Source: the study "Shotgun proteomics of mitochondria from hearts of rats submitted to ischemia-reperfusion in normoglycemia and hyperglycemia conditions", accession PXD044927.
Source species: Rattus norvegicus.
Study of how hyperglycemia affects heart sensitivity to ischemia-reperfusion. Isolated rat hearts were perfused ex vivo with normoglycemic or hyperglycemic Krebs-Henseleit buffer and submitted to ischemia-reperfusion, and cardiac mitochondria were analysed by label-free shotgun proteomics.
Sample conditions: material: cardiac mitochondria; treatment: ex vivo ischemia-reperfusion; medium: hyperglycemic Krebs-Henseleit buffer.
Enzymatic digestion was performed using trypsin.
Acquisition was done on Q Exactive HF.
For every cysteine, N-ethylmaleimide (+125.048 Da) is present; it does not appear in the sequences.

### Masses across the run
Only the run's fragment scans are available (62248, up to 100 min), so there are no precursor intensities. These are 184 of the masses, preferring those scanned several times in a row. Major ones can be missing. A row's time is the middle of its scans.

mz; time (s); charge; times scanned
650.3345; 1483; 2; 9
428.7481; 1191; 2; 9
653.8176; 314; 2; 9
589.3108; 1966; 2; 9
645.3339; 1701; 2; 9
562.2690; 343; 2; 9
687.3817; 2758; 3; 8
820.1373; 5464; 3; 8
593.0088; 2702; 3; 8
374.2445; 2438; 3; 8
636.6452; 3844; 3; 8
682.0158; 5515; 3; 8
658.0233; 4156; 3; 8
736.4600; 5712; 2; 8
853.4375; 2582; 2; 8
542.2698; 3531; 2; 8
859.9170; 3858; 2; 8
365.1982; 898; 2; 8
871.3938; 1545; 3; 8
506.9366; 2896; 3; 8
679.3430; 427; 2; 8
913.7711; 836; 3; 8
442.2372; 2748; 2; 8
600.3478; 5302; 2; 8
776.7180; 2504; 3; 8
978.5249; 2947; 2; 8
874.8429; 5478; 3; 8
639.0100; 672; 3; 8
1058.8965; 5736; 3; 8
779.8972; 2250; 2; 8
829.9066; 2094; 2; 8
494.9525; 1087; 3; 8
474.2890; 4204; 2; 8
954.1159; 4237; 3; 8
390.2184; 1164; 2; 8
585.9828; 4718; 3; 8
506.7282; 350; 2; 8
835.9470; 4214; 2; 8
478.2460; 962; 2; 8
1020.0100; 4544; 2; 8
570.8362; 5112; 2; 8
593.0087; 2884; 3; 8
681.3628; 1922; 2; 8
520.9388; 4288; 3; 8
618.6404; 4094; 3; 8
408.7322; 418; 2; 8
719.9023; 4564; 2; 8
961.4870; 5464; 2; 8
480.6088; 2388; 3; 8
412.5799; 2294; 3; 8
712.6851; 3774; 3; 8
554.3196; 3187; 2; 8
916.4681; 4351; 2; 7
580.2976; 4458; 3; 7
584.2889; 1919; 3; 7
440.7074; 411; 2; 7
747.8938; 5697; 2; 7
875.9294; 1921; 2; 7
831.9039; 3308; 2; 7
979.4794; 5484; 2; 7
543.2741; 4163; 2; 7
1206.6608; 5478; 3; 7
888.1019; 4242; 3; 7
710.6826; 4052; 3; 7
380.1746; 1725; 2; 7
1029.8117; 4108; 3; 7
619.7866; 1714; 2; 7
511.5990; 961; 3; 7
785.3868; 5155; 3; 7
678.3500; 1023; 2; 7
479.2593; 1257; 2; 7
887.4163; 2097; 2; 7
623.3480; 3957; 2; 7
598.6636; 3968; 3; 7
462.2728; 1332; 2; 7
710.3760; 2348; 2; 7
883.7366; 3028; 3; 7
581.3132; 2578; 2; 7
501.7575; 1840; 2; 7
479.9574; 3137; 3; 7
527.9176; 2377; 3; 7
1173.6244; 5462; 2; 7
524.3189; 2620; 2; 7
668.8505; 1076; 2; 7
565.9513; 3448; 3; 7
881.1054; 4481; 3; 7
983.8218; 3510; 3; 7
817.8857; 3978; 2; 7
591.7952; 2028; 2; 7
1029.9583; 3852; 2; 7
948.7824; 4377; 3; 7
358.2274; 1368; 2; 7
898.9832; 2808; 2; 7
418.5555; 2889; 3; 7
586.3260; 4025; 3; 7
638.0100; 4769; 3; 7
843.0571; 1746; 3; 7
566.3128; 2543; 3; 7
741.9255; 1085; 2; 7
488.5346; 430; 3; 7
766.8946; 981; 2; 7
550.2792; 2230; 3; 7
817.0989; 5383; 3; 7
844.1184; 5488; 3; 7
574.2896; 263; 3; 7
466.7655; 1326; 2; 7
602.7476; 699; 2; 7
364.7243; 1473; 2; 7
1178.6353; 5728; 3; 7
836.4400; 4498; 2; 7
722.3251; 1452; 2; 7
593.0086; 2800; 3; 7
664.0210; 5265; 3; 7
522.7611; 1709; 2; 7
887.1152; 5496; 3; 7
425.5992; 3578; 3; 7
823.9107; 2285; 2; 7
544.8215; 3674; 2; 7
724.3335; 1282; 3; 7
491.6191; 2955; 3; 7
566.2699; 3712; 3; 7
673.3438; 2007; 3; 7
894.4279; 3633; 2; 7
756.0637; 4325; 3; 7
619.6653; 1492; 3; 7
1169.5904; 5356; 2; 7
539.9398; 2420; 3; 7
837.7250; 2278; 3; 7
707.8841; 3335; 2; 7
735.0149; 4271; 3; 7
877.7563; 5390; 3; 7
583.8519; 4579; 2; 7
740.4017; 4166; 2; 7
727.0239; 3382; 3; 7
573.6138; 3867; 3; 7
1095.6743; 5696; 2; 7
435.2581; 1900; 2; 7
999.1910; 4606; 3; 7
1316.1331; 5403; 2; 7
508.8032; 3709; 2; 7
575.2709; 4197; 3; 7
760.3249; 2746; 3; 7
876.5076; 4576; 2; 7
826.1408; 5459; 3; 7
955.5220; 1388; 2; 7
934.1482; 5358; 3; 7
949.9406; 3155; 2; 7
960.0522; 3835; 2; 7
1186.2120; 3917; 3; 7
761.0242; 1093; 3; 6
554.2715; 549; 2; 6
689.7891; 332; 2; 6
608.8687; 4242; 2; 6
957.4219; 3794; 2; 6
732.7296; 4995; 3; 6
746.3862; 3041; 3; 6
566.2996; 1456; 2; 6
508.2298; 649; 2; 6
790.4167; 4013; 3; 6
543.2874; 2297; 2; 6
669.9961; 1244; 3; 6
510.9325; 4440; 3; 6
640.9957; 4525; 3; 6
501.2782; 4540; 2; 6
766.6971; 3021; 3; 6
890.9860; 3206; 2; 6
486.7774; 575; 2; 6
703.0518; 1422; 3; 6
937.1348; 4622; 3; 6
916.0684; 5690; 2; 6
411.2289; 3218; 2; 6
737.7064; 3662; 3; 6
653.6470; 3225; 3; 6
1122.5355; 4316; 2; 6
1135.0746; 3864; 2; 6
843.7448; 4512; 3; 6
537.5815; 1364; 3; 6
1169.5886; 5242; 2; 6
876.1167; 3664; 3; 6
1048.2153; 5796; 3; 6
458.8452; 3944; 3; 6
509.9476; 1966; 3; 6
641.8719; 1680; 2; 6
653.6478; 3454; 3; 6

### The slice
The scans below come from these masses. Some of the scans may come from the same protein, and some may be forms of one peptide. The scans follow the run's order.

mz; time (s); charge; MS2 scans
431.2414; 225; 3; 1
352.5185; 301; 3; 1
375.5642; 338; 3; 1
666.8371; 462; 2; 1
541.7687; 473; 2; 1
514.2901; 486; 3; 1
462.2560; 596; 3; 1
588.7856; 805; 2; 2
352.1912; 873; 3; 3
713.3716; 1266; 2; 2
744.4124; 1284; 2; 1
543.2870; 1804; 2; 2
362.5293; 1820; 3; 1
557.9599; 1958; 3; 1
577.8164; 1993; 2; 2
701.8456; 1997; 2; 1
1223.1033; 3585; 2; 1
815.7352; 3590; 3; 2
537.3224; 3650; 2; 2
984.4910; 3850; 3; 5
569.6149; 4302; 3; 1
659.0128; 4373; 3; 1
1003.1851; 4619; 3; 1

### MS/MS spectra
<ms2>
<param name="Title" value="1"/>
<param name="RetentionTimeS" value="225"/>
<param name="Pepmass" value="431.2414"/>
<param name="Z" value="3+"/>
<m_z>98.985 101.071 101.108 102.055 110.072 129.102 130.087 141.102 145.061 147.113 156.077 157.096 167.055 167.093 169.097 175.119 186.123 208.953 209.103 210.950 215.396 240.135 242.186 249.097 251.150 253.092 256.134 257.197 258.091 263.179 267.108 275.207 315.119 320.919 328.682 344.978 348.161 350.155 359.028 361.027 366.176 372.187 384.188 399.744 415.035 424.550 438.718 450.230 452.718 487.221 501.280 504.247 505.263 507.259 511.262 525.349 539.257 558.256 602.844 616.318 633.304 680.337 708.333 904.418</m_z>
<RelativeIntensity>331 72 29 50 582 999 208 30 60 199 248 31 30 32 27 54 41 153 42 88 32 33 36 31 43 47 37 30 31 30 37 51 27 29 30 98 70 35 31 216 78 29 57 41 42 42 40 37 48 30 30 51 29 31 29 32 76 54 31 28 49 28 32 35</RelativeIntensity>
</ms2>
Marked peaks:
| m/z | ion |
|---|---|
| 147.113 | y1 |
| 275.207 | y2 |
| 525.349 | y4 |
| 263.179 | y4(2+) |
| 602.844 | y10(2+) |
| 145.061 | b2 |
| 539.257 | b5 |
| 384.188 | b7(2+) |
| 452.718 | b8(2+) |
| 129.102 | y1-18 |
| 130.087 | y1-17 |
| 257.197 | y2-18 |
| 501.280 | y8-18(2+) |
| 511.262 | a5 |
| 366.176 | int(HID) |
| 101.108 | imm. K |
| 102.055 | imm. E |
| 110.072 | imm. H |
Sequence: SGKEHIDHIKK 99%
Source protein: Caveolae-associated protein 4 (Cavin4, B1PRL5)

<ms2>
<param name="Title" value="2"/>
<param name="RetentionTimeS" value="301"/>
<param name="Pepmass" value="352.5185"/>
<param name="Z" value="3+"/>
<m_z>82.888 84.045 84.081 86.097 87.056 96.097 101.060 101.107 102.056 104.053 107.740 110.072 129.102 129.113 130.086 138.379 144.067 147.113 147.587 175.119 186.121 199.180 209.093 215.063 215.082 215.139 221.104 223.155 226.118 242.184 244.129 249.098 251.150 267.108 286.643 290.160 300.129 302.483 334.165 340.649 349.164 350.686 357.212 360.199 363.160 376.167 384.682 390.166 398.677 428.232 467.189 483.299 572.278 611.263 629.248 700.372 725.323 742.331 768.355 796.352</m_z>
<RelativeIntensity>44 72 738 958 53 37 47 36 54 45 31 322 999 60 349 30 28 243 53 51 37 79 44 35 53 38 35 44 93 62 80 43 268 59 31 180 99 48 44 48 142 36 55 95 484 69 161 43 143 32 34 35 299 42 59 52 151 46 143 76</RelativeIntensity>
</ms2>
Marked peaks:
| m/z | ion |
|---|---|
| 147.113 | y1 |
| 147.587 | b2(2+) |
| 611.263 | b5 |
| 725.323 | b6 |
| 363.160 | b6(2+) |
| 796.352 | b7 |
| 398.677 | b7(2+) |
| 129.102 | y1-18 |
| 130.086 | y1-17 |
| 242.184 | y2-18 |
| 390.166 | b7-17(2+) |
| 768.355 | a7 |
| 84.045 | imm. E-18 |
| 84.081 | imm. K-17 |
| 86.097 | imm. L/I |
| 87.056 | imm. N |
| 101.107 | imm. K |
| 102.056 | imm. E |
| 104.053 | imm. M |
| 110.072 | imm. H |
| 129.113 | imm. R |
Sequence: HREMGNAIK 95%
Source protein: Caveolae-associated protein 4 (Cavin4, B1PRL5)

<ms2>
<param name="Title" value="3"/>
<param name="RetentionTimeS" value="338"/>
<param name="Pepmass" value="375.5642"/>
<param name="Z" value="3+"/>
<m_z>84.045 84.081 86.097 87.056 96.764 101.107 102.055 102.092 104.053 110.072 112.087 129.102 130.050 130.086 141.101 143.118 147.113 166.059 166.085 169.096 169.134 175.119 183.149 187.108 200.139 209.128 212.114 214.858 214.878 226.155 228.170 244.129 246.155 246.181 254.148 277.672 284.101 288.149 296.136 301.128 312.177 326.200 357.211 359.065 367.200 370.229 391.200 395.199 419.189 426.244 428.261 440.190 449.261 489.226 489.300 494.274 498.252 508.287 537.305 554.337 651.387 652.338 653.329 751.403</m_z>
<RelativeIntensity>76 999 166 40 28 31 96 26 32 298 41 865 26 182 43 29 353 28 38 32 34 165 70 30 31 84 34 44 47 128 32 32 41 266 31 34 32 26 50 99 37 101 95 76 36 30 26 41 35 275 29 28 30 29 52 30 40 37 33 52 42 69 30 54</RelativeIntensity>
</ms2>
Marked peaks:
| m/z | ion |
|---|---|
| 147.113 | y1 |
| 246.181 | y2 |
| 489.300 | y4 |
| 370.229 | y6(2+) |
| 449.261 | y8(2+) |
| 228.170 | b2 |
| 129.102 | y1-18 |
| 130.086 | y1-17 |
| 101.107 | a1 |
| 296.136 | int(SAH) |
| 357.211 | int(IKD) |
| 494.274 | int(HIKD) |
| 84.081 | imm. K-17 |
| 86.097 | imm. L/I |
| 110.072 | imm. H |
Sequence: KVSAHIKDVK 98%
Source protein: Caveolae-associated protein 4 (Cavin4, B1PRL5)

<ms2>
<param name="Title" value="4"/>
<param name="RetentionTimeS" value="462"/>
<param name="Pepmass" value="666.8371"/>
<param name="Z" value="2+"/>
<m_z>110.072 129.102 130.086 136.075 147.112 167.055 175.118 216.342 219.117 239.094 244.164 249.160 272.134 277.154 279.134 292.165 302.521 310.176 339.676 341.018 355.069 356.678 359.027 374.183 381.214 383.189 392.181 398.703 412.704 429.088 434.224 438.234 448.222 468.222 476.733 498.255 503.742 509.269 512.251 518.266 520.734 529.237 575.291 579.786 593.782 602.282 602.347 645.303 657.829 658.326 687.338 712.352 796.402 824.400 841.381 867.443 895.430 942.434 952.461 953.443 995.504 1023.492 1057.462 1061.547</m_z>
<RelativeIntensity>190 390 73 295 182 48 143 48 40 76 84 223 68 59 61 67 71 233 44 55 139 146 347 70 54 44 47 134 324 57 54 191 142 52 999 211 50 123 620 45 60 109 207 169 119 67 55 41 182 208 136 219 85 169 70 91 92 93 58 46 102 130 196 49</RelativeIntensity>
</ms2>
Marked peaks:
| m/z | ion |
|---|---|
| 147.112 | y1 |
| 310.176 | y2 |
| 381.214 | y3 |
| 438.234 | y4 |
| 509.269 | y5 |
| 272.134 | b2 |
| 687.338 | b7 |
| 824.400 | b8 |
| 412.704 | b8(2+) |
| 895.430 | b9 |
| 448.222 | b9(2+) |
| 952.461 | b10 |
| 476.733 | b10(2+) |
| 1023.492 | b11 |
| 512.251 | b11(2+) |
| 593.782 | b12(2+) |
| 129.102 | y1-18 |
| 130.086 | y1-17 |
| 292.165 | y2-18 |
| 468.222 | b10-17(2+) |
| 503.742 | b11-17(2+) |
| 796.402 | a8 |
| 867.443 | a9 |
| 995.504 | a11 |
| 657.829 | parent-18(2+) |
| 658.326 | parent-17(2+) |
| 110.072 | imm. H |
| 136.075 | imm. Y |
Sequence: RDLTGSGHAGAYK 99%
Source protein: D-glutamate cyclase, mitochondrial (Dglucy, D4A9W3)

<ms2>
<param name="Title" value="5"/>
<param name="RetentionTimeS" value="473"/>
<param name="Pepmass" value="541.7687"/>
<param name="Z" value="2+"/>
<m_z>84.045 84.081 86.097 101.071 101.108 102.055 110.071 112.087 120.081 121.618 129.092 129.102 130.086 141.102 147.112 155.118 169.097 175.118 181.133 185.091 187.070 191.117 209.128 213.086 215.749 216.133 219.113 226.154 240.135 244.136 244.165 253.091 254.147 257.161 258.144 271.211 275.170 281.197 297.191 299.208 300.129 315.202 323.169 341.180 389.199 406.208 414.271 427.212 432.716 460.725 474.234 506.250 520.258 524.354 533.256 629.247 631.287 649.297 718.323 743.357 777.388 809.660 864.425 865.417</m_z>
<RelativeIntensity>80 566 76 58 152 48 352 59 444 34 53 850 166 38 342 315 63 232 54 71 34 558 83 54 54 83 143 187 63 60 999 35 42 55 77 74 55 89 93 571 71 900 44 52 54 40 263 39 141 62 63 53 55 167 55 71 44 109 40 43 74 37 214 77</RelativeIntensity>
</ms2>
Marked peaks:
| m/z | ion |
|---|---|
| 147.112 | y1 |
| 275.170 | y2 |
| 406.208 | y3 |
| 520.258 | y4 |
| 649.297 | y5 |
| 777.388 | y6 |
| 389.199 | y6(2+) |
| 864.425 | y7 |
| 432.716 | y7(2+) |
| 506.250 | y8(2+) |
| 219.113 | b2 |
| 129.102 | y1-18 |
| 130.086 | y1-17 |
| 257.161 | y2-18 |
| 258.144 | y2-17 |
| 631.287 | y5-18 |
| 191.117 | a2 |
| 533.256 | parent-17(2+) |
| 84.045 | imm. E-18 |
| 84.081 | imm. K-17 |
| 101.071 | imm. Q |
| 101.108 | imm. K |
| 102.055 | imm. E |
| 120.081 | imm. F |
Sequence: AFSKENMQK 99%
Source protein: Caveolae-associated protein 4 (Cavin4, B1PRL5)

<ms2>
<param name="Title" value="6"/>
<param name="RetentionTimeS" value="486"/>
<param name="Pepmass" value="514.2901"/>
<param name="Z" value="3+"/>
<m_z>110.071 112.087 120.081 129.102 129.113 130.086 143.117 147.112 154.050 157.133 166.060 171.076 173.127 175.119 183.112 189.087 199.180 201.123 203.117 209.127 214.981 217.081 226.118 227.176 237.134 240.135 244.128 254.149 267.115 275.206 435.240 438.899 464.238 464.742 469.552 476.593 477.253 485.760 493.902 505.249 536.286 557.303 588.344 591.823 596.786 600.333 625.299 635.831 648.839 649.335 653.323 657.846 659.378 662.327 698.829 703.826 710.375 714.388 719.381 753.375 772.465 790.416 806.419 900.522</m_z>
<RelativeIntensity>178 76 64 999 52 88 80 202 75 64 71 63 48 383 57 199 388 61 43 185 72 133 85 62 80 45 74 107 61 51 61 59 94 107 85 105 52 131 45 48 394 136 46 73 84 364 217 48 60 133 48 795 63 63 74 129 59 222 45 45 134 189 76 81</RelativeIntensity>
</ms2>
Marked peaks:
| m/z | ion |
|---|---|
| 175.119 | y1 |
| 435.240 | y7(2+) |
| 485.760 | y8(2+) |
| 536.286 | y9(2+) |
| 600.333 | y10(2+) |
| 657.846 | y11(2+) |
| 438.899 | y11(3+) |
| 714.388 | y12(2+) |
| 476.593 | y12(3+) |
| 227.176 | b2 |
| 753.375 | y6-17 |
| 477.253 | y8-17(2+) |
| 591.823 | y10-17(2+) |
| 648.839 | y11-18(2+) |
| 649.335 | y11-17(2+) |
| 199.180 | a2 |
| 110.071 | imm. H |
| 112.087 | imm. R-17 |
| 129.113 | imm. R |
Sequence: LLDKTTVSHNTRR 99%
Source protein: NADH-cytochrome b5 reductase 1 (Cyb5r1, Q5EB81)

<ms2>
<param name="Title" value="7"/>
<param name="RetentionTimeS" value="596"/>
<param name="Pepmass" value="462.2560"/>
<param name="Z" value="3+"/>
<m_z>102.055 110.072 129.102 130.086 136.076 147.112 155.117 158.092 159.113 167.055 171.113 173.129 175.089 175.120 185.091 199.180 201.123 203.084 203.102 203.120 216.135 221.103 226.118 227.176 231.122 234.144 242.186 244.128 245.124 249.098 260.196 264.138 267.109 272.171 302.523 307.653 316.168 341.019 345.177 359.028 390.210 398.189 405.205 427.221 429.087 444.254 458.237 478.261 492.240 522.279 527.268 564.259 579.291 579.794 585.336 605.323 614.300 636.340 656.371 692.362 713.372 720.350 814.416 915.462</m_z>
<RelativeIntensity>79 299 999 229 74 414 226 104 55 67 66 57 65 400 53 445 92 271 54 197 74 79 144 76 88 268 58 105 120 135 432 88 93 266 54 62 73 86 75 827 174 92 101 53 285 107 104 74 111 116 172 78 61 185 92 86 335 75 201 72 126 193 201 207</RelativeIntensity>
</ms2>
Against scan 6, this peptide measures about 156.10 Da lighter. Shared peaks include that scan's b2 and y1. Moved by the same mass, divided by the ion's charge: that scan's y9(2+) to 458.237 (y8(2+) here), y10(2+) to 522.279 (y9(2+) here), y11(2+) to 579.794 (y10(2+) here), y12(2+) to 636.340 (y11(2+) here).
Marked peaks:
| m/z | ion |
|---|---|
| 175.120 | y1 |
| 390.210 | y3 |
| 527.268 | y4 |
| 264.138 | y4(2+) |
| 614.300 | y5 |
| 307.653 | y5(2+) |
| 713.372 | y6 |
| 814.416 | y7 |
| 915.462 | y8 |
| 458.237 | y8(2+) |
| 522.279 | y9(2+) |
| 579.794 | y10(2+) |
| 636.340 | y11(2+) |
| 227.176 | b2 |
| 158.092 | y1-17 |
| 199.180 | a2 |
| 345.177 | int(DKT) |
| 110.072 | imm. H |
Sequence: LLDKTTVSHNTR 99%
Source protein: NADH-cytochrome b5 reductase 1 (Cyb5r1, Q5EB81)

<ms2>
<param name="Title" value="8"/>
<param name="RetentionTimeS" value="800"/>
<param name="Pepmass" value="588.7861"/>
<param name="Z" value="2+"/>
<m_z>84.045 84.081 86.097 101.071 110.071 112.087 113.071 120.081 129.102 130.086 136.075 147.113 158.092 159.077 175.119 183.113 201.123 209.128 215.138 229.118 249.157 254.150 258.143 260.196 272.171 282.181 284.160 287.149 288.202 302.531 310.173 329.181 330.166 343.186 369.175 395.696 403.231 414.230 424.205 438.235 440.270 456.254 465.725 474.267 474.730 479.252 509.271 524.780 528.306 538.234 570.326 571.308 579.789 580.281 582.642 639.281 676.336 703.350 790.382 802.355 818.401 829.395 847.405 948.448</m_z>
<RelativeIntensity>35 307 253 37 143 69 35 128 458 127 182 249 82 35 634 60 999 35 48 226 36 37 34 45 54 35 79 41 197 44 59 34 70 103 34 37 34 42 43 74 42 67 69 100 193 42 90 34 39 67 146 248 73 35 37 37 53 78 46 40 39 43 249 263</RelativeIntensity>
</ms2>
Against scan 4, the neutral mass is about 156.10 Da lighter. Shared peaks include that scan's y1, y2, y4 and y5.
Marked peaks:
| m/z | ion |
|---|---|
| 147.113 | y1 |
| 310.173 | y2 |
| 438.235 | y4 |
| 509.271 | y5 |
| 703.350 | y7 |
| 790.382 | y8 |
| 395.696 | y8(2+) |
| 847.405 | y9 |
| 424.205 | y9(2+) |
| 948.448 | y10 |
| 474.730 | y10(2+) |
| 229.118 | b2 |
| 330.166 | b3 |
| 129.102 | y1-18 |
| 130.086 | y1-17 |
| 829.395 | y9-18 |
| 465.725 | y10-18(2+) |
| 369.175 | b4-18 |
| 201.123 | a2 |
| 159.077 | int(TG) |
| 215.138 | int(LT) |
| 84.081 | imm. K-17 |
| 86.097 | imm. L/I |
| 110.071 | imm. H |
| 136.075 | imm. Y |
Sequence: DLTGSGHAGAYK 99%
Source protein: D-glutamate cyclase, mitochondrial (Dglucy, D4A9W3)

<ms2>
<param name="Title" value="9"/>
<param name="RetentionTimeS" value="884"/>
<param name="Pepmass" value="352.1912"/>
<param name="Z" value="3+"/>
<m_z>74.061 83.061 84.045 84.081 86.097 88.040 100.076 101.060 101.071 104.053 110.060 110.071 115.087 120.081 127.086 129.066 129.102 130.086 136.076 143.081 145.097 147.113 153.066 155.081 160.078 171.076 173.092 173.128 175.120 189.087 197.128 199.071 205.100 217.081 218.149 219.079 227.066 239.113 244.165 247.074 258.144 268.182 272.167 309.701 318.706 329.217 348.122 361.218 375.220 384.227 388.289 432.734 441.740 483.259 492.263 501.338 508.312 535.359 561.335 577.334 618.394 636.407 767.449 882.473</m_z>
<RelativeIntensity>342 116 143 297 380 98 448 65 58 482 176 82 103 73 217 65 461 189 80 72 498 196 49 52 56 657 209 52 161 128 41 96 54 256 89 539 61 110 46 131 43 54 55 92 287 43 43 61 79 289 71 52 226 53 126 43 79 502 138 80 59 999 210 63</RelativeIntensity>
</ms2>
Marked peaks: nothing assigned
Sequence: unassigned

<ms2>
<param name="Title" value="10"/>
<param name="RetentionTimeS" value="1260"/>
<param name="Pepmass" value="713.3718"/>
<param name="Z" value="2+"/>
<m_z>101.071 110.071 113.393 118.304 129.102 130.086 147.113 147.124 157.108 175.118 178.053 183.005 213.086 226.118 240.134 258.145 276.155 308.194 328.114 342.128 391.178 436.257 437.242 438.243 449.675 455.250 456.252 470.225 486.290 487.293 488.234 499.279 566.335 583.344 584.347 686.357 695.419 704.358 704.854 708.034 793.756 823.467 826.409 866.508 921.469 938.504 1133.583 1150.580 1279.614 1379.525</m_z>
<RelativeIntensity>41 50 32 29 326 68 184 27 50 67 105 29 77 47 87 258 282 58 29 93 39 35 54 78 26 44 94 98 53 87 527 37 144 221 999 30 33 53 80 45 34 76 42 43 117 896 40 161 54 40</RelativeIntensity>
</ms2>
Marked peaks:
| m/z | ion |
|---|---|
| 147.113 | y1 |
| 276.155 | y2 |
| 391.178 | y3 |
| 488.234 | y4 |
| 695.419 | b6 |
| 938.504 | b8 |
| 1150.580 | b10 |
| 1279.614 | b11 |
| 129.102 | y1-18 |
| 130.086 | y1-17 |
| 258.145 | y2-18 |
| 470.225 | y4-18 |
| 921.469 | b8-17 |
| 704.358 | parent-18(2+) |
| 704.854 | parent-17(2+) |
| 213.086 | int(DP) |
| 226.118 | int(PQ) |
| 328.114 | int(DPD) |
| 342.128 | int(PDE) |
| 101.071 | imm. Q |
Sequence: RPQVTLQDPDEK 99%
Source protein: NADH-cytochrome b5 reductase 1 (Cyb5r1, Q5EB81)

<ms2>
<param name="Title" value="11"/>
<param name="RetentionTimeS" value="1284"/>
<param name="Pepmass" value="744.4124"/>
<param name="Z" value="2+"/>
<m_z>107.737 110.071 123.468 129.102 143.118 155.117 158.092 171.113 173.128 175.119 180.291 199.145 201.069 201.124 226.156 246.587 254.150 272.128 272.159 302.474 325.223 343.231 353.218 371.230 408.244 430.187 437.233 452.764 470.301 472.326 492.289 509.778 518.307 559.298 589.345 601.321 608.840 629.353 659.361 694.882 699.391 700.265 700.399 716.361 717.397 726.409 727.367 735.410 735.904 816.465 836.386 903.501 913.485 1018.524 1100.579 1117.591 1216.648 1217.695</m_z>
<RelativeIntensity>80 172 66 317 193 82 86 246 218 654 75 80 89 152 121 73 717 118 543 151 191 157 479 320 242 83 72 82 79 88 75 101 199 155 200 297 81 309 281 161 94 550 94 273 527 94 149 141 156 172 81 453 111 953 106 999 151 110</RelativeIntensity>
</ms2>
Marked peaks:
| m/z | ion |
|---|---|
| 175.119 | y1 |
| 518.307 | y4 |
| 589.345 | y5 |
| 717.397 | y6 |
| 816.465 | y7 |
| 903.501 | y8 |
| 1018.524 | y9 |
| 1117.591 | y10 |
| 559.298 | y10(2+) |
| 1216.648 | y11 |
| 608.840 | y11(2+) |
| 659.361 | y12(2+) |
| 694.882 | y13(2+) |
| 171.113 | b2 |
| 272.159 | b3 |
| 371.230 | b4 |
| 470.301 | b5 |
| 158.092 | y1-17 |
| 699.391 | y6-18 |
| 1100.579 | y10-17 |
| 254.150 | b3-18 |
| 353.218 | b4-18 |
| 143.118 | a2 |
| 343.231 | a4 |
| 735.410 | parent-18(2+) |
| 735.904 | parent-17(2+) |
| 173.128 | int(TV-28) |
| 199.145 | int(VV) |
| 201.124 | int(TV) |
Sequence: VATVVDSVQASQKR 99%
Source protein: Caveolae-associated protein 4 (Cavin4, B1PRL5)

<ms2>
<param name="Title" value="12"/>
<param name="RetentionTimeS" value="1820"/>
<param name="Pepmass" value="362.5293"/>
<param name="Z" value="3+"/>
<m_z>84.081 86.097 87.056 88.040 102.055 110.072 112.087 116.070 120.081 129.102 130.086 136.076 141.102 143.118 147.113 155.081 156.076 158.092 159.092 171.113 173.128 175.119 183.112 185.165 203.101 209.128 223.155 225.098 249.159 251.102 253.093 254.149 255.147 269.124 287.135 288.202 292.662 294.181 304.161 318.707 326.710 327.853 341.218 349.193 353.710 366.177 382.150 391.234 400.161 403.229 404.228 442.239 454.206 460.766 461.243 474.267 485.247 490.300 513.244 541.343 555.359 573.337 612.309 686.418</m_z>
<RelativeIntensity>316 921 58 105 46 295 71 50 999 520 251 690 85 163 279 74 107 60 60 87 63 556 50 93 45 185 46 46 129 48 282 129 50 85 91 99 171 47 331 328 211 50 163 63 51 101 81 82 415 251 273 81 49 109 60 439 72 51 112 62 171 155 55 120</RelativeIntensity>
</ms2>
Marked peaks:
| m/z | ion |
|---|---|
| 175.119 | y1 |
| 304.161 | y2 |
| 403.229 | y3 |
| 474.267 | y4 |
| 573.337 | y5 |
| 686.418 | y6 |
| 400.161 | b3 |
| 513.244 | b4 |
| 612.309 | b5 |
| 158.092 | y1-17 |
| 287.135 | y2-17 |
| 461.243 | y8-17(2+) |
| 382.150 | b3-18 |
| 485.247 | a4 |
| 143.118 | int(VA-28) |
| 171.113 | int(VA) |
| 225.098 | int(DH-28) |
| 253.093 | int(DH) |
| 366.177 | int(DHL) |
| 86.097 | imm. L/I |
| 88.040 | imm. D |
| 102.055 | imm. E |
| 110.072 | imm. H |
| 112.087 | imm. R-17 |
| 120.081 | imm. F |
Sequence: FDHLVAVER 99%
Source protein: D-glutamate cyclase, mitochondrial (Dglucy, D4A9W3)

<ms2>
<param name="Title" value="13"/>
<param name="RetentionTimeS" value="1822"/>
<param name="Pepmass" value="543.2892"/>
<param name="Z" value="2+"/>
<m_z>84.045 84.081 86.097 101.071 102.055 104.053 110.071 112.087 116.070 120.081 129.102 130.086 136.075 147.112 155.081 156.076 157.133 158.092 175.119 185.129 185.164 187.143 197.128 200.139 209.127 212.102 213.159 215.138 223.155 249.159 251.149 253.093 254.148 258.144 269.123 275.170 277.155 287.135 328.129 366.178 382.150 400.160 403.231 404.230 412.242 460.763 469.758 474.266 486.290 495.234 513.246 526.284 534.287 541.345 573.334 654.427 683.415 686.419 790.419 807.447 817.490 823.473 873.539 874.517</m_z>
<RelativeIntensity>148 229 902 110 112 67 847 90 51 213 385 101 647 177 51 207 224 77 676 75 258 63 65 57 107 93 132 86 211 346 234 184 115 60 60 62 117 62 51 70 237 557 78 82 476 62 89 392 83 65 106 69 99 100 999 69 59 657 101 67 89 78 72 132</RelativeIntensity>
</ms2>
The same neutral mass as scan 12, at another charge and at about the same time. Recurring here: scan 12's b3, b4, y1, y3, y4, y5 and y6.
Marked peaks:
| m/z | ion |
|---|---|
| 175.119 | y1 |
| 403.231 | y3 |
| 474.266 | y4 |
| 573.334 | y5 |
| 686.419 | y6 |
| 823.473 | y7 |
| 412.242 | y7(2+) |
| 469.758 | y8(2+) |
| 400.160 | b3 |
| 513.246 | b4 |
| 158.092 | y1-17 |
| 287.135 | y2-17 |
| 382.150 | b3-18 |
| 495.234 | b4-18 |
| 534.287 | parent-18(2+) |
| 185.164 | int(LV-28) |
| 213.159 | int(LV) |
| 223.155 | int(HL-28) |
| 251.149 | int(HL) |
| 253.093 | int(DH) |
| 366.178 | int(DHL) |
| 84.045 | imm. E-18 |
| 86.097 | imm. L/I |
| 102.055 | imm. E |
| 110.071 | imm. H |
| 112.087 | imm. R-17 |
| 120.081 | imm. F |
Sequence: FDHLVAVER 99%
Source protein: D-glutamate cyclase, mitochondrial (Dglucy, D4A9W3)

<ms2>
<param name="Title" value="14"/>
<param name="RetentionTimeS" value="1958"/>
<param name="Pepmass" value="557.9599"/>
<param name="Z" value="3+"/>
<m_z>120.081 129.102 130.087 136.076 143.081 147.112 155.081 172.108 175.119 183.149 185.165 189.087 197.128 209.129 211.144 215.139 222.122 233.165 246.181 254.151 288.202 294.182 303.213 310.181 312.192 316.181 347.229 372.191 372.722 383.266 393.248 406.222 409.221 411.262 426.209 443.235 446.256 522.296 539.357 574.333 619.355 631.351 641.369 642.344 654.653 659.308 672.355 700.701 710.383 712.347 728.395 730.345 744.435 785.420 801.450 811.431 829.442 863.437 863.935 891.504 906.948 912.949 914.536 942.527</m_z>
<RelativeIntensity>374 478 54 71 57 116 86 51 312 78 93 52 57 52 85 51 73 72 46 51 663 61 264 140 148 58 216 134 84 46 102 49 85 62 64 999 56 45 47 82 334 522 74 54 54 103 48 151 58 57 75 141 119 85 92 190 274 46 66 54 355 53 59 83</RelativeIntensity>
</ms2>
Marked peaks:
| m/z | ion |
|---|---|
| 175.119 | y1 |
| 443.235 | y4 |
| 222.122 | y4(2+) |
| 659.308 | y6 |
| 730.345 | y7 |
| 641.369 | b5 |
| 728.395 | b6 |
| 829.442 | b7 |
| 942.527 | b8 |
| 426.209 | y4-17 |
| 712.347 | y7-18 |
| 710.383 | b6-18 |
| 811.431 | b7-18 |
| 406.222 | b7-18(2+) |
| 801.450 | a7 |
| 914.536 | a8 |
Sequence: IRELESTIATDPGNR 99%
Source protein: D-glutamate cyclase, mitochondrial (Dglucy, D4A9W3)

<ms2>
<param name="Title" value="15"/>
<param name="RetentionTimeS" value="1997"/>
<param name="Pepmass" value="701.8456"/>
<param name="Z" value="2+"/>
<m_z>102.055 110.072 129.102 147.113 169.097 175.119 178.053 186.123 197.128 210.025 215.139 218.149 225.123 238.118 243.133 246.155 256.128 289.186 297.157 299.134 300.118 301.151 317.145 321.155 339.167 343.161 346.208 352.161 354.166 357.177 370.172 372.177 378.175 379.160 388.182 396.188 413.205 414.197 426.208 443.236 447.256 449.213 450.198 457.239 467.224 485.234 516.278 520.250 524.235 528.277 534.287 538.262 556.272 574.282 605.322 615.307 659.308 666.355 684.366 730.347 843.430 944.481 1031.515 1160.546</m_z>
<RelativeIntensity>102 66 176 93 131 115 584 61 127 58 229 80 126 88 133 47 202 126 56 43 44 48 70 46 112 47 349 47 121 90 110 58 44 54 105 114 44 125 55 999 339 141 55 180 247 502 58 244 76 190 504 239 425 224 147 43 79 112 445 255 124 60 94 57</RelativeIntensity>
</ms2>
Against scan 14, this peptide measures about 269.18 Da lighter. Recurring here: that scan's y1, y4, y6 and y7.
Marked peaks:
| m/z | ion |
|---|---|
| 175.119 | y1 |
| 443.236 | y4 |
| 659.308 | y6 |
| 730.347 | y7 |
| 843.430 | y8 |
| 944.481 | y9 |
| 1031.515 | y10 |
| 1160.546 | y11 |
| 243.133 | b2 |
| 372.177 | b3 |
| 426.208 | y4-17 |
| 321.155 | y6-18(2+) |
| 225.123 | b2-18 |
| 354.166 | b3-18 |
| 102.055 | a1 |
| 215.139 | a2 |
Sequence: ELESTIATDPGNR 99%
Source protein: D-glutamate cyclase, mitochondrial (Dglucy, D4A9W3)

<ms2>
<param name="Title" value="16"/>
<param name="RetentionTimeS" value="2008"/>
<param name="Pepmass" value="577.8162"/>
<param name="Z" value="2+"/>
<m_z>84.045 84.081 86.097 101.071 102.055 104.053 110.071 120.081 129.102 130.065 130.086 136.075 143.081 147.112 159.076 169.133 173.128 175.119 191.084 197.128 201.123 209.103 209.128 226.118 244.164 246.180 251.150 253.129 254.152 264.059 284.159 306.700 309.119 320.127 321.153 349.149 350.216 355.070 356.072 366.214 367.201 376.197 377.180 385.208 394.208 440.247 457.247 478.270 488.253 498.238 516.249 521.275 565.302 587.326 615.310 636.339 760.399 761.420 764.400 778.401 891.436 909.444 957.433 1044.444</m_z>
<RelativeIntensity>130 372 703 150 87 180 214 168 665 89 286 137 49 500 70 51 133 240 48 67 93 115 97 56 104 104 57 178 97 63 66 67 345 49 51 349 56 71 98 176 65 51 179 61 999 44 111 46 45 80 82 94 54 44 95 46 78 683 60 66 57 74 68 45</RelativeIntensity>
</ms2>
Marked peaks:
| m/z | ion |
|---|---|
| 147.112 | y1 |
| 246.180 | y2 |
| 778.401 | y8 |
| 478.270 | b4 |
| 636.339 | b6 |
| 909.444 | b9 |
| 129.102 | y1-18 |
| 130.086 | y1-17 |
| 760.399 | y8-18 |
| 891.436 | b9-18 |
| 84.081 | imm. K-17 |
| 104.053 | imm. M |
| 120.081 | imm. F |
Sequence: KTFTTGMAAVK 80%
Source protein: Unconventional myosin-XVIIIa (Myo18a, A0A8I6A163), if the peptide is right

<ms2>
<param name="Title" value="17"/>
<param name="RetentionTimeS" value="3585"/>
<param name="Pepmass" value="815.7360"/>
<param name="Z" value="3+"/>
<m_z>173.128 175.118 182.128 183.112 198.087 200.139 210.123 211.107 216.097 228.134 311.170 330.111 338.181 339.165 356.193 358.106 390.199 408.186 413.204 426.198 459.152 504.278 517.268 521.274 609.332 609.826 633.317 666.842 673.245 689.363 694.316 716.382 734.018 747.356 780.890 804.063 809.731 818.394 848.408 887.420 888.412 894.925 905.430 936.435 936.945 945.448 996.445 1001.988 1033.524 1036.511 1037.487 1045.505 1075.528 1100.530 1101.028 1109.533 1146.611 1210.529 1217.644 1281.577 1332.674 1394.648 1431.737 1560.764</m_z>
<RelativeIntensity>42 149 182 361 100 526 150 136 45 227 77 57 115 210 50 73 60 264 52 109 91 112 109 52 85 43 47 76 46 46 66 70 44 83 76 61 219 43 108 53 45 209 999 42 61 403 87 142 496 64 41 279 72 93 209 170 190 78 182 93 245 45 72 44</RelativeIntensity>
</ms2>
Marked peaks:
| m/z | ion |
|---|---|
| 175.118 | y1 |
| 504.278 | y4 |
| 633.317 | y5 |
| 747.356 | y6 |
| 848.408 | y7 |
| 905.430 | y8 |
| 1033.524 | y9 |
| 517.268 | y9(2+) |
| 1146.611 | y10 |
| 1217.644 | y11 |
| 609.332 | y11(2+) |
| 1332.674 | y12 |
| 666.842 | y12(2+) |
| 1431.737 | y13 |
| 716.382 | y13(2+) |
| 1560.764 | y14 |
| 780.890 | y14(2+) |
| 894.925 | y15(2+) |
| 945.448 | y16(2+) |
| 1001.988 | y17(2+) |
| 1045.505 | y18(2+) |
| 1109.533 | y19(2+) |
| 228.134 | b2 |
| 356.193 | b3 |
| 887.420 | y8-18 |
| 888.412 | y8-17 |
| 936.435 | y16-18(2+) |
| 936.945 | y16-17(2+) |
| 1036.511 | y18-18(2+) |
| 1100.530 | y19-18(2+) |
| 1101.028 | y19-17(2+) |
| 210.123 | b2-18 |
| 211.107 | b2-17 |
| 338.181 | b3-18 |
| 339.165 | b3-17 |
| 426.198 | b4-17 |
| 996.445 | b8-18 |
| 1210.529 | b10-18 |
| 1281.577 | b11-18 |
| 1394.648 | b12-18 |
| 200.139 | a2 |
| 809.731 | parent-18(3+) |
| 198.087 | int(QS-18) |
| 216.097 | int(QS) |
| 330.111 | int(TC) |
| 358.106 | int(CE) |
| 459.152 | int(TCE) |
Sequence: QVQSLTCEVDALKGTNESLER 99%
Source protein: Vimentin (Vim, P31000)

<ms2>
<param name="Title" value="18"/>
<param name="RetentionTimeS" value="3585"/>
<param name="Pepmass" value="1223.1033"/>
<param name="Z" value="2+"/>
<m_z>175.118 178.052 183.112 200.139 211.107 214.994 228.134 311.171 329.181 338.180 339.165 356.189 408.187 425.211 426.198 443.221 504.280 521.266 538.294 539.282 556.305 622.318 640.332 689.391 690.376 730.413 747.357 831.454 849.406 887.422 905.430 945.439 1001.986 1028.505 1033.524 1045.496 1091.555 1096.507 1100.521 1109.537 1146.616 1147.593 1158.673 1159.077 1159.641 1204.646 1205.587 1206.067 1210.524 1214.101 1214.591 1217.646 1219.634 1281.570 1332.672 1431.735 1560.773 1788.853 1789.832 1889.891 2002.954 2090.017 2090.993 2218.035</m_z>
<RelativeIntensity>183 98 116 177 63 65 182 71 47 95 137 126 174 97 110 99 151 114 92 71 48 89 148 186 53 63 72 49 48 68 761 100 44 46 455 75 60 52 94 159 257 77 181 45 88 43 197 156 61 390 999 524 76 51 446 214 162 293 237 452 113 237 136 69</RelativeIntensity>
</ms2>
Same neutral mass as scan 17, in a different charge state and at about the same time. Shared peaks include scan 17's y11, y12, y13, y14, y16(2+), y17(2+), y18(2+) and y19(2+).
Marked peaks:
| m/z | ion |
|---|---|
| 175.118 | y1 |
| 504.280 | y4 |
| 747.357 | y6 |
| 905.430 | y8 |
| 1033.524 | y9 |
| 1146.616 | y10 |
| 1217.646 | y11 |
| 1332.672 | y12 |
| 1431.735 | y13 |
| 1560.773 | y14 |
| 1788.853 | y15 |
| 1889.891 | y16 |
| 945.439 | y16(2+) |
| 2002.954 | y17 |
| 1001.986 | y17(2+) |
| 2090.017 | y18 |
| 1045.496 | y18(2+) |
| 2218.035 | y19 |
| 1109.537 | y19(2+) |
| 1159.077 | y20(2+) |
| 228.134 | b2 |
| 356.189 | b3 |
| 443.221 | b4 |
| 556.305 | b5 |
| 887.422 | y8-18 |
| 1100.521 | y19-18(2+) |
| 211.107 | b2-17 |
| 338.180 | b3-18 |
| 339.165 | b3-17 |
| 425.211 | b4-18 |
| 426.198 | b4-17 |
| 538.294 | b5-18 |
| 539.282 | b5-17 |
| 640.332 | b6-17 |
| 1096.507 | b9-17 |
| 1210.524 | b10-18 |
| 1281.570 | b11-18 |
| 200.139 | a2 |
| 1214.101 | parent-18(2+) |
| 1214.591 | parent-17(2+) |
| 311.171 | int(QSL-18) |
| 329.181 | int(QSL) |
Sequence: QVQSLTCEVDALKGTNESLER 99%
Source protein: Vimentin (Vim, P31000)

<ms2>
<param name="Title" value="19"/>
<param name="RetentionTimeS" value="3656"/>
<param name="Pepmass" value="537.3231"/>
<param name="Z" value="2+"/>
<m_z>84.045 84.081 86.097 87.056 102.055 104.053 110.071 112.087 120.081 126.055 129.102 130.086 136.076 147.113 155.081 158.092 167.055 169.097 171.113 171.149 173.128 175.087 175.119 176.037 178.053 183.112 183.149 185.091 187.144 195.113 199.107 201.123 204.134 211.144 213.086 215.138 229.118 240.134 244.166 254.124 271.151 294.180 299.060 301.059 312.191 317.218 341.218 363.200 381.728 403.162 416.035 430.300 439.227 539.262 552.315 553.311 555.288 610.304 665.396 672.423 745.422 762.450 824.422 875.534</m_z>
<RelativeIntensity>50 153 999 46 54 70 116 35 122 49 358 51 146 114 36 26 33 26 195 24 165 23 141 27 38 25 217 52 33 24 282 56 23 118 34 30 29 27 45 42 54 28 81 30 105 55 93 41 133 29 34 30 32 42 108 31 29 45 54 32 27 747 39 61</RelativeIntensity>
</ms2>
Marked peaks:
| m/z | ion |
|---|---|
| 175.119 | y1 |
| 439.227 | y3 |
| 552.315 | y4 |
| 665.396 | y5 |
| 762.450 | y6 |
| 381.728 | y6(2+) |
| 875.534 | y7 |
| 199.107 | b2 |
| 312.191 | b3 |
| 158.092 | y1-17 |
| 745.422 | y6-17 |
| 294.180 | b3-18 |
| 171.113 | a2 |
| 183.149 | int(PI-28) |
| 187.144 | int(LT-28) |
| 211.144 | int(PI) |
| 215.138 | int(LT) |
| 86.097 | imm. L/I |
| 112.087 | imm. R-17 |
| 136.076 | imm. Y |
Sequence: TPIPILTYR 99%
Source protein: D-glutamate cyclase, mitochondrial (Dglucy, D4A9W3)

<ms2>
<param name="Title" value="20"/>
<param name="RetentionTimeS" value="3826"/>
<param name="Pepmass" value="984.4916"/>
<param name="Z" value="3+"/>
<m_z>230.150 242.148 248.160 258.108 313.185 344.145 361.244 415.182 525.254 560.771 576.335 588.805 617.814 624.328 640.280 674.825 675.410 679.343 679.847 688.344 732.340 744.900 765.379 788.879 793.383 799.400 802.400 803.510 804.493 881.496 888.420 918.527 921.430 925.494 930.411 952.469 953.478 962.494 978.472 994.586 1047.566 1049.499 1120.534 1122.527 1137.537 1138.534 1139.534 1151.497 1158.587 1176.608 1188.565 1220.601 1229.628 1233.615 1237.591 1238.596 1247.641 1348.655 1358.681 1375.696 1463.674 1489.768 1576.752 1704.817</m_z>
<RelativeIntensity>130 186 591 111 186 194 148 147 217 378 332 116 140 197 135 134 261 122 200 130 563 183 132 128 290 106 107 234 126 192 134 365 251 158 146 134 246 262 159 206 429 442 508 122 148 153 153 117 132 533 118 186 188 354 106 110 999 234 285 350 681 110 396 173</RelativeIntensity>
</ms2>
Marked peaks: nothing assigned
Sequence: unidentified

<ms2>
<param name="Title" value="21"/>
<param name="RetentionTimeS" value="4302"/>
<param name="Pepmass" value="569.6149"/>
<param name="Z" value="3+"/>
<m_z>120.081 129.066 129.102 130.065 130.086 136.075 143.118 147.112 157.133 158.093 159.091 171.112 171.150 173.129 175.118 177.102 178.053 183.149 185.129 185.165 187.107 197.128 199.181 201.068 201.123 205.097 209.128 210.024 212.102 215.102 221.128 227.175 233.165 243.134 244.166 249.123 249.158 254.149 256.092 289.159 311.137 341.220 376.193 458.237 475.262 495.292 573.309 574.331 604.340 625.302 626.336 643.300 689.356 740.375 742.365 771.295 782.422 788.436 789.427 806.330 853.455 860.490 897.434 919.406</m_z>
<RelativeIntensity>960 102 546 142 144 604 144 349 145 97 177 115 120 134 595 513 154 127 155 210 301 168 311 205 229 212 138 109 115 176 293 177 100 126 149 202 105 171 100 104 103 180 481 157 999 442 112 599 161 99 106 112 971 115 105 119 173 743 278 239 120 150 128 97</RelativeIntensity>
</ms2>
Marked peaks:
| m/z | ion |
|---|---|
| 175.118 | y1 |
| 289.159 | y2 |
| 376.193 | y3 |
| 475.262 | y4 |
| 574.331 | y5 |
| 689.356 | y6 |
| 205.097 | b2 |
| 806.330 | b8 |
| 919.406 | b9 |
| 158.093 | y1-17 |
| 458.237 | y4-17 |
| 177.102 | a2 |
| 157.133 | int(AI-28) |
| 185.129 | int(AI) |
| 187.107 | int(VS) |
| 215.102 | int(VD) |
| 120.081 | imm. F |
Sequence: GFGTDEQAIVDVVSNR 99%
Source protein: Annexin (Anxa7, F7F6D1)

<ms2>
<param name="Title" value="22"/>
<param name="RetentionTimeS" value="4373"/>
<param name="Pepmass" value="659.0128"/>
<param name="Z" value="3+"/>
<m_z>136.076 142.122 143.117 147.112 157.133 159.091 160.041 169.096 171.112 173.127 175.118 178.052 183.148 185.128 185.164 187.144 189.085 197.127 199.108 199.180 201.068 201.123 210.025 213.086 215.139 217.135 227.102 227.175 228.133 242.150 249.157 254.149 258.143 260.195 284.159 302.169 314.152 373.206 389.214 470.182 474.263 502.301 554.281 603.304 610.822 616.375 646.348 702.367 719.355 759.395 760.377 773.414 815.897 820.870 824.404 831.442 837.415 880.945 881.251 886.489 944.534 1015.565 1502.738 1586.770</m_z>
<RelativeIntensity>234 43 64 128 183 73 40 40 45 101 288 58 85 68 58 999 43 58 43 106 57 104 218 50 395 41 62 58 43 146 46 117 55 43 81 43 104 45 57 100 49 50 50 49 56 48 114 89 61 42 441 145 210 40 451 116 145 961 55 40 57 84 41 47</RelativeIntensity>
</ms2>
Marked peaks:
| m/z | ion |
|---|---|
| 175.118 | y1 |
| 837.415 | y7 |
| 610.822 | y10(2+) |
| 646.348 | y11(2+) |
| 760.377 | y12(2+) |
| 824.404 | y13(2+) |
| 880.945 | y14(2+) |
| 215.139 | b2 |
| 815.897 | y13-17(2+) |
| 197.127 | b2-18 |
| 187.144 | a2 |
| 157.133 | int(AL-28) |
| 169.096 | int(PA) |
| 185.128 | int(AL) |
| 199.180 | int(IL-28) |
| 227.175 | int(IL) |
| 228.133 | int(LN) |
| 242.150 | int(LQ) |
Sequence: TILQCALNRPAFFAER 99%
Source protein: Annexin (Anxa7, F7F6D1)

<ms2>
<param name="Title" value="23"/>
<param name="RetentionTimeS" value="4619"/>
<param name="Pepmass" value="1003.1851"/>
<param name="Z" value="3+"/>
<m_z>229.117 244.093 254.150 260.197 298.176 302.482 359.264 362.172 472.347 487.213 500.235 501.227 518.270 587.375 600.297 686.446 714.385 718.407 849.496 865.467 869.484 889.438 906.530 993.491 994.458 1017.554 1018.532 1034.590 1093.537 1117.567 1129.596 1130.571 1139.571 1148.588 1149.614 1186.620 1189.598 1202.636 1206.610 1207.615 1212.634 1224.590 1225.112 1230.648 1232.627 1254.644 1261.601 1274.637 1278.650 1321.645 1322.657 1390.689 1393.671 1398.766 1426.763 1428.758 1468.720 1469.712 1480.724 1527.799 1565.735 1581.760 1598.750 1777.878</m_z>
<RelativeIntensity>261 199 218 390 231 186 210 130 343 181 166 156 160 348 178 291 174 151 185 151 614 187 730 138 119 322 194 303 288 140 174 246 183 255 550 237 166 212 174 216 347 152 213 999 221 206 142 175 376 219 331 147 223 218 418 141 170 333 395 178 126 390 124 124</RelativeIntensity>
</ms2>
Marked peaks:
| m/z | ion |
|---|---|
| 260.197 | y2 |
| 359.264 | y3 |
| 472.347 | y4 |
| 587.375 | y5 |
| 686.446 | y6 |
| 849.496 | y7 |
| 906.530 | y8 |
| 1034.590 | y9 |
| 1149.614 | y10 |
| 1278.650 | y11 |
| 1393.671 | y12 |
| 1480.724 | y13 |
| 1581.760 | y14 |
| 1777.878 | y16 |
| 889.438 | y16(2+) |
| 229.117 | b2 |
| 501.227 | b5 |
| 600.297 | b6 |
| 869.484 | b8 |
| 1129.596 | b10 |
| 1230.648 | b11 |
| 1426.763 | b13 |
| 1527.799 | b14 |
| 1017.554 | y9-17 |
| 1139.571 | y20-17(2+) |
| 1212.634 | b11-18 |
| 1398.766 | a13 |
| 244.093 | int(DQ) |
| 298.176 | int(TPV) |
| 362.172 | int(PYT) |
| 500.235 | int(PVTSD) |
| 518.270 | int(RPYT) |
Sequence: IDGSQVIRPYTPVTSDEDQGYVDLVIK 99%
Source protein: NADH-cytochrome b5 reductase 1 (Cyb5r1, Q5EB81)

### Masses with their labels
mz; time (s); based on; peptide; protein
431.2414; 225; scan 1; SGKEHIDHIKK; Cavin4
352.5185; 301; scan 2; HREMGNAIK; Cavin4
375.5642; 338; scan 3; KVSAHIKDVK; Cavin4
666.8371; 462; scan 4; RDLTGSGHAGAYK; Dglucy
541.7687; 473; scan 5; AFSKENMQK; Cavin4
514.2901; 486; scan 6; LLDKTTVSHNTRR; Cyb5r1
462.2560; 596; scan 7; LLDKTTVSHNTR; Cyb5r1
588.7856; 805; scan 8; DLTGSGHAGAYK; Dglucy
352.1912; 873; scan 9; not assigned; -
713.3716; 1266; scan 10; RPQVTLQDPDEK; Cyb5r1
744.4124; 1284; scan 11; VATVVDSVQASQKR; Cavin4
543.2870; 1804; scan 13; FDHLVAVER; Dglucy
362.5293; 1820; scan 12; FDHLVAVER; Dglucy
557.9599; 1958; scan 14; IRELESTIATDPGNR; Dglucy
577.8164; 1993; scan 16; KTFTTGMAAVK (uncertain); Myo18a, if the peptide is right
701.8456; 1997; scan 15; ELESTIATDPGNR; Dglucy
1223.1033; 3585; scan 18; QVQSLTCEVDALKGTNESLER; Vim
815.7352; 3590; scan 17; QVQSLTCEVDALKGTNESLER; Vim
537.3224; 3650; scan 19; TPIPILTYR; Dglucy
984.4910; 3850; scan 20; not assigned; -
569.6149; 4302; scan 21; GFGTDEQAIVDVVSNR; Anxa7
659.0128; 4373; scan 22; TILQCALNRPAFFAER; Anxa7
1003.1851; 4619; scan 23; IDGSQVIRPYTPVTSDEDQGYVDLVIK; Cyb5r1

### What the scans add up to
- Scans 1, 2, 3, 5 and 11: 5 peptides of Caveolae-associated protein 4 (Cavin4, B1PRL5). These scans cover residues 40-53, 58-66, 95-104 and 189-208 of its 362 residues.
- Scans 4, 8, 12, 13, 14, 15 and 19: 6 peptides of D-glutamate cyclase, mitochondrial (Dglucy, D4A9W3). These scans cover residues 152-164, 311-325, 414-422 and 444-452 of its 632 residues.
- Scans 6, 7, 10 and 23: 4 peptides of NADH-cytochrome b5 reductase 1 (Cyb5r1, Q5EB81). These scans cover residues 35-46, 51-63 and 89-115 of its 305 residues.
- Scans 21 and 22: 2 peptides of Annexin (Anxa7, F7F6D1). These scans cover residues 209-224 and 418-433 of its 497 residues.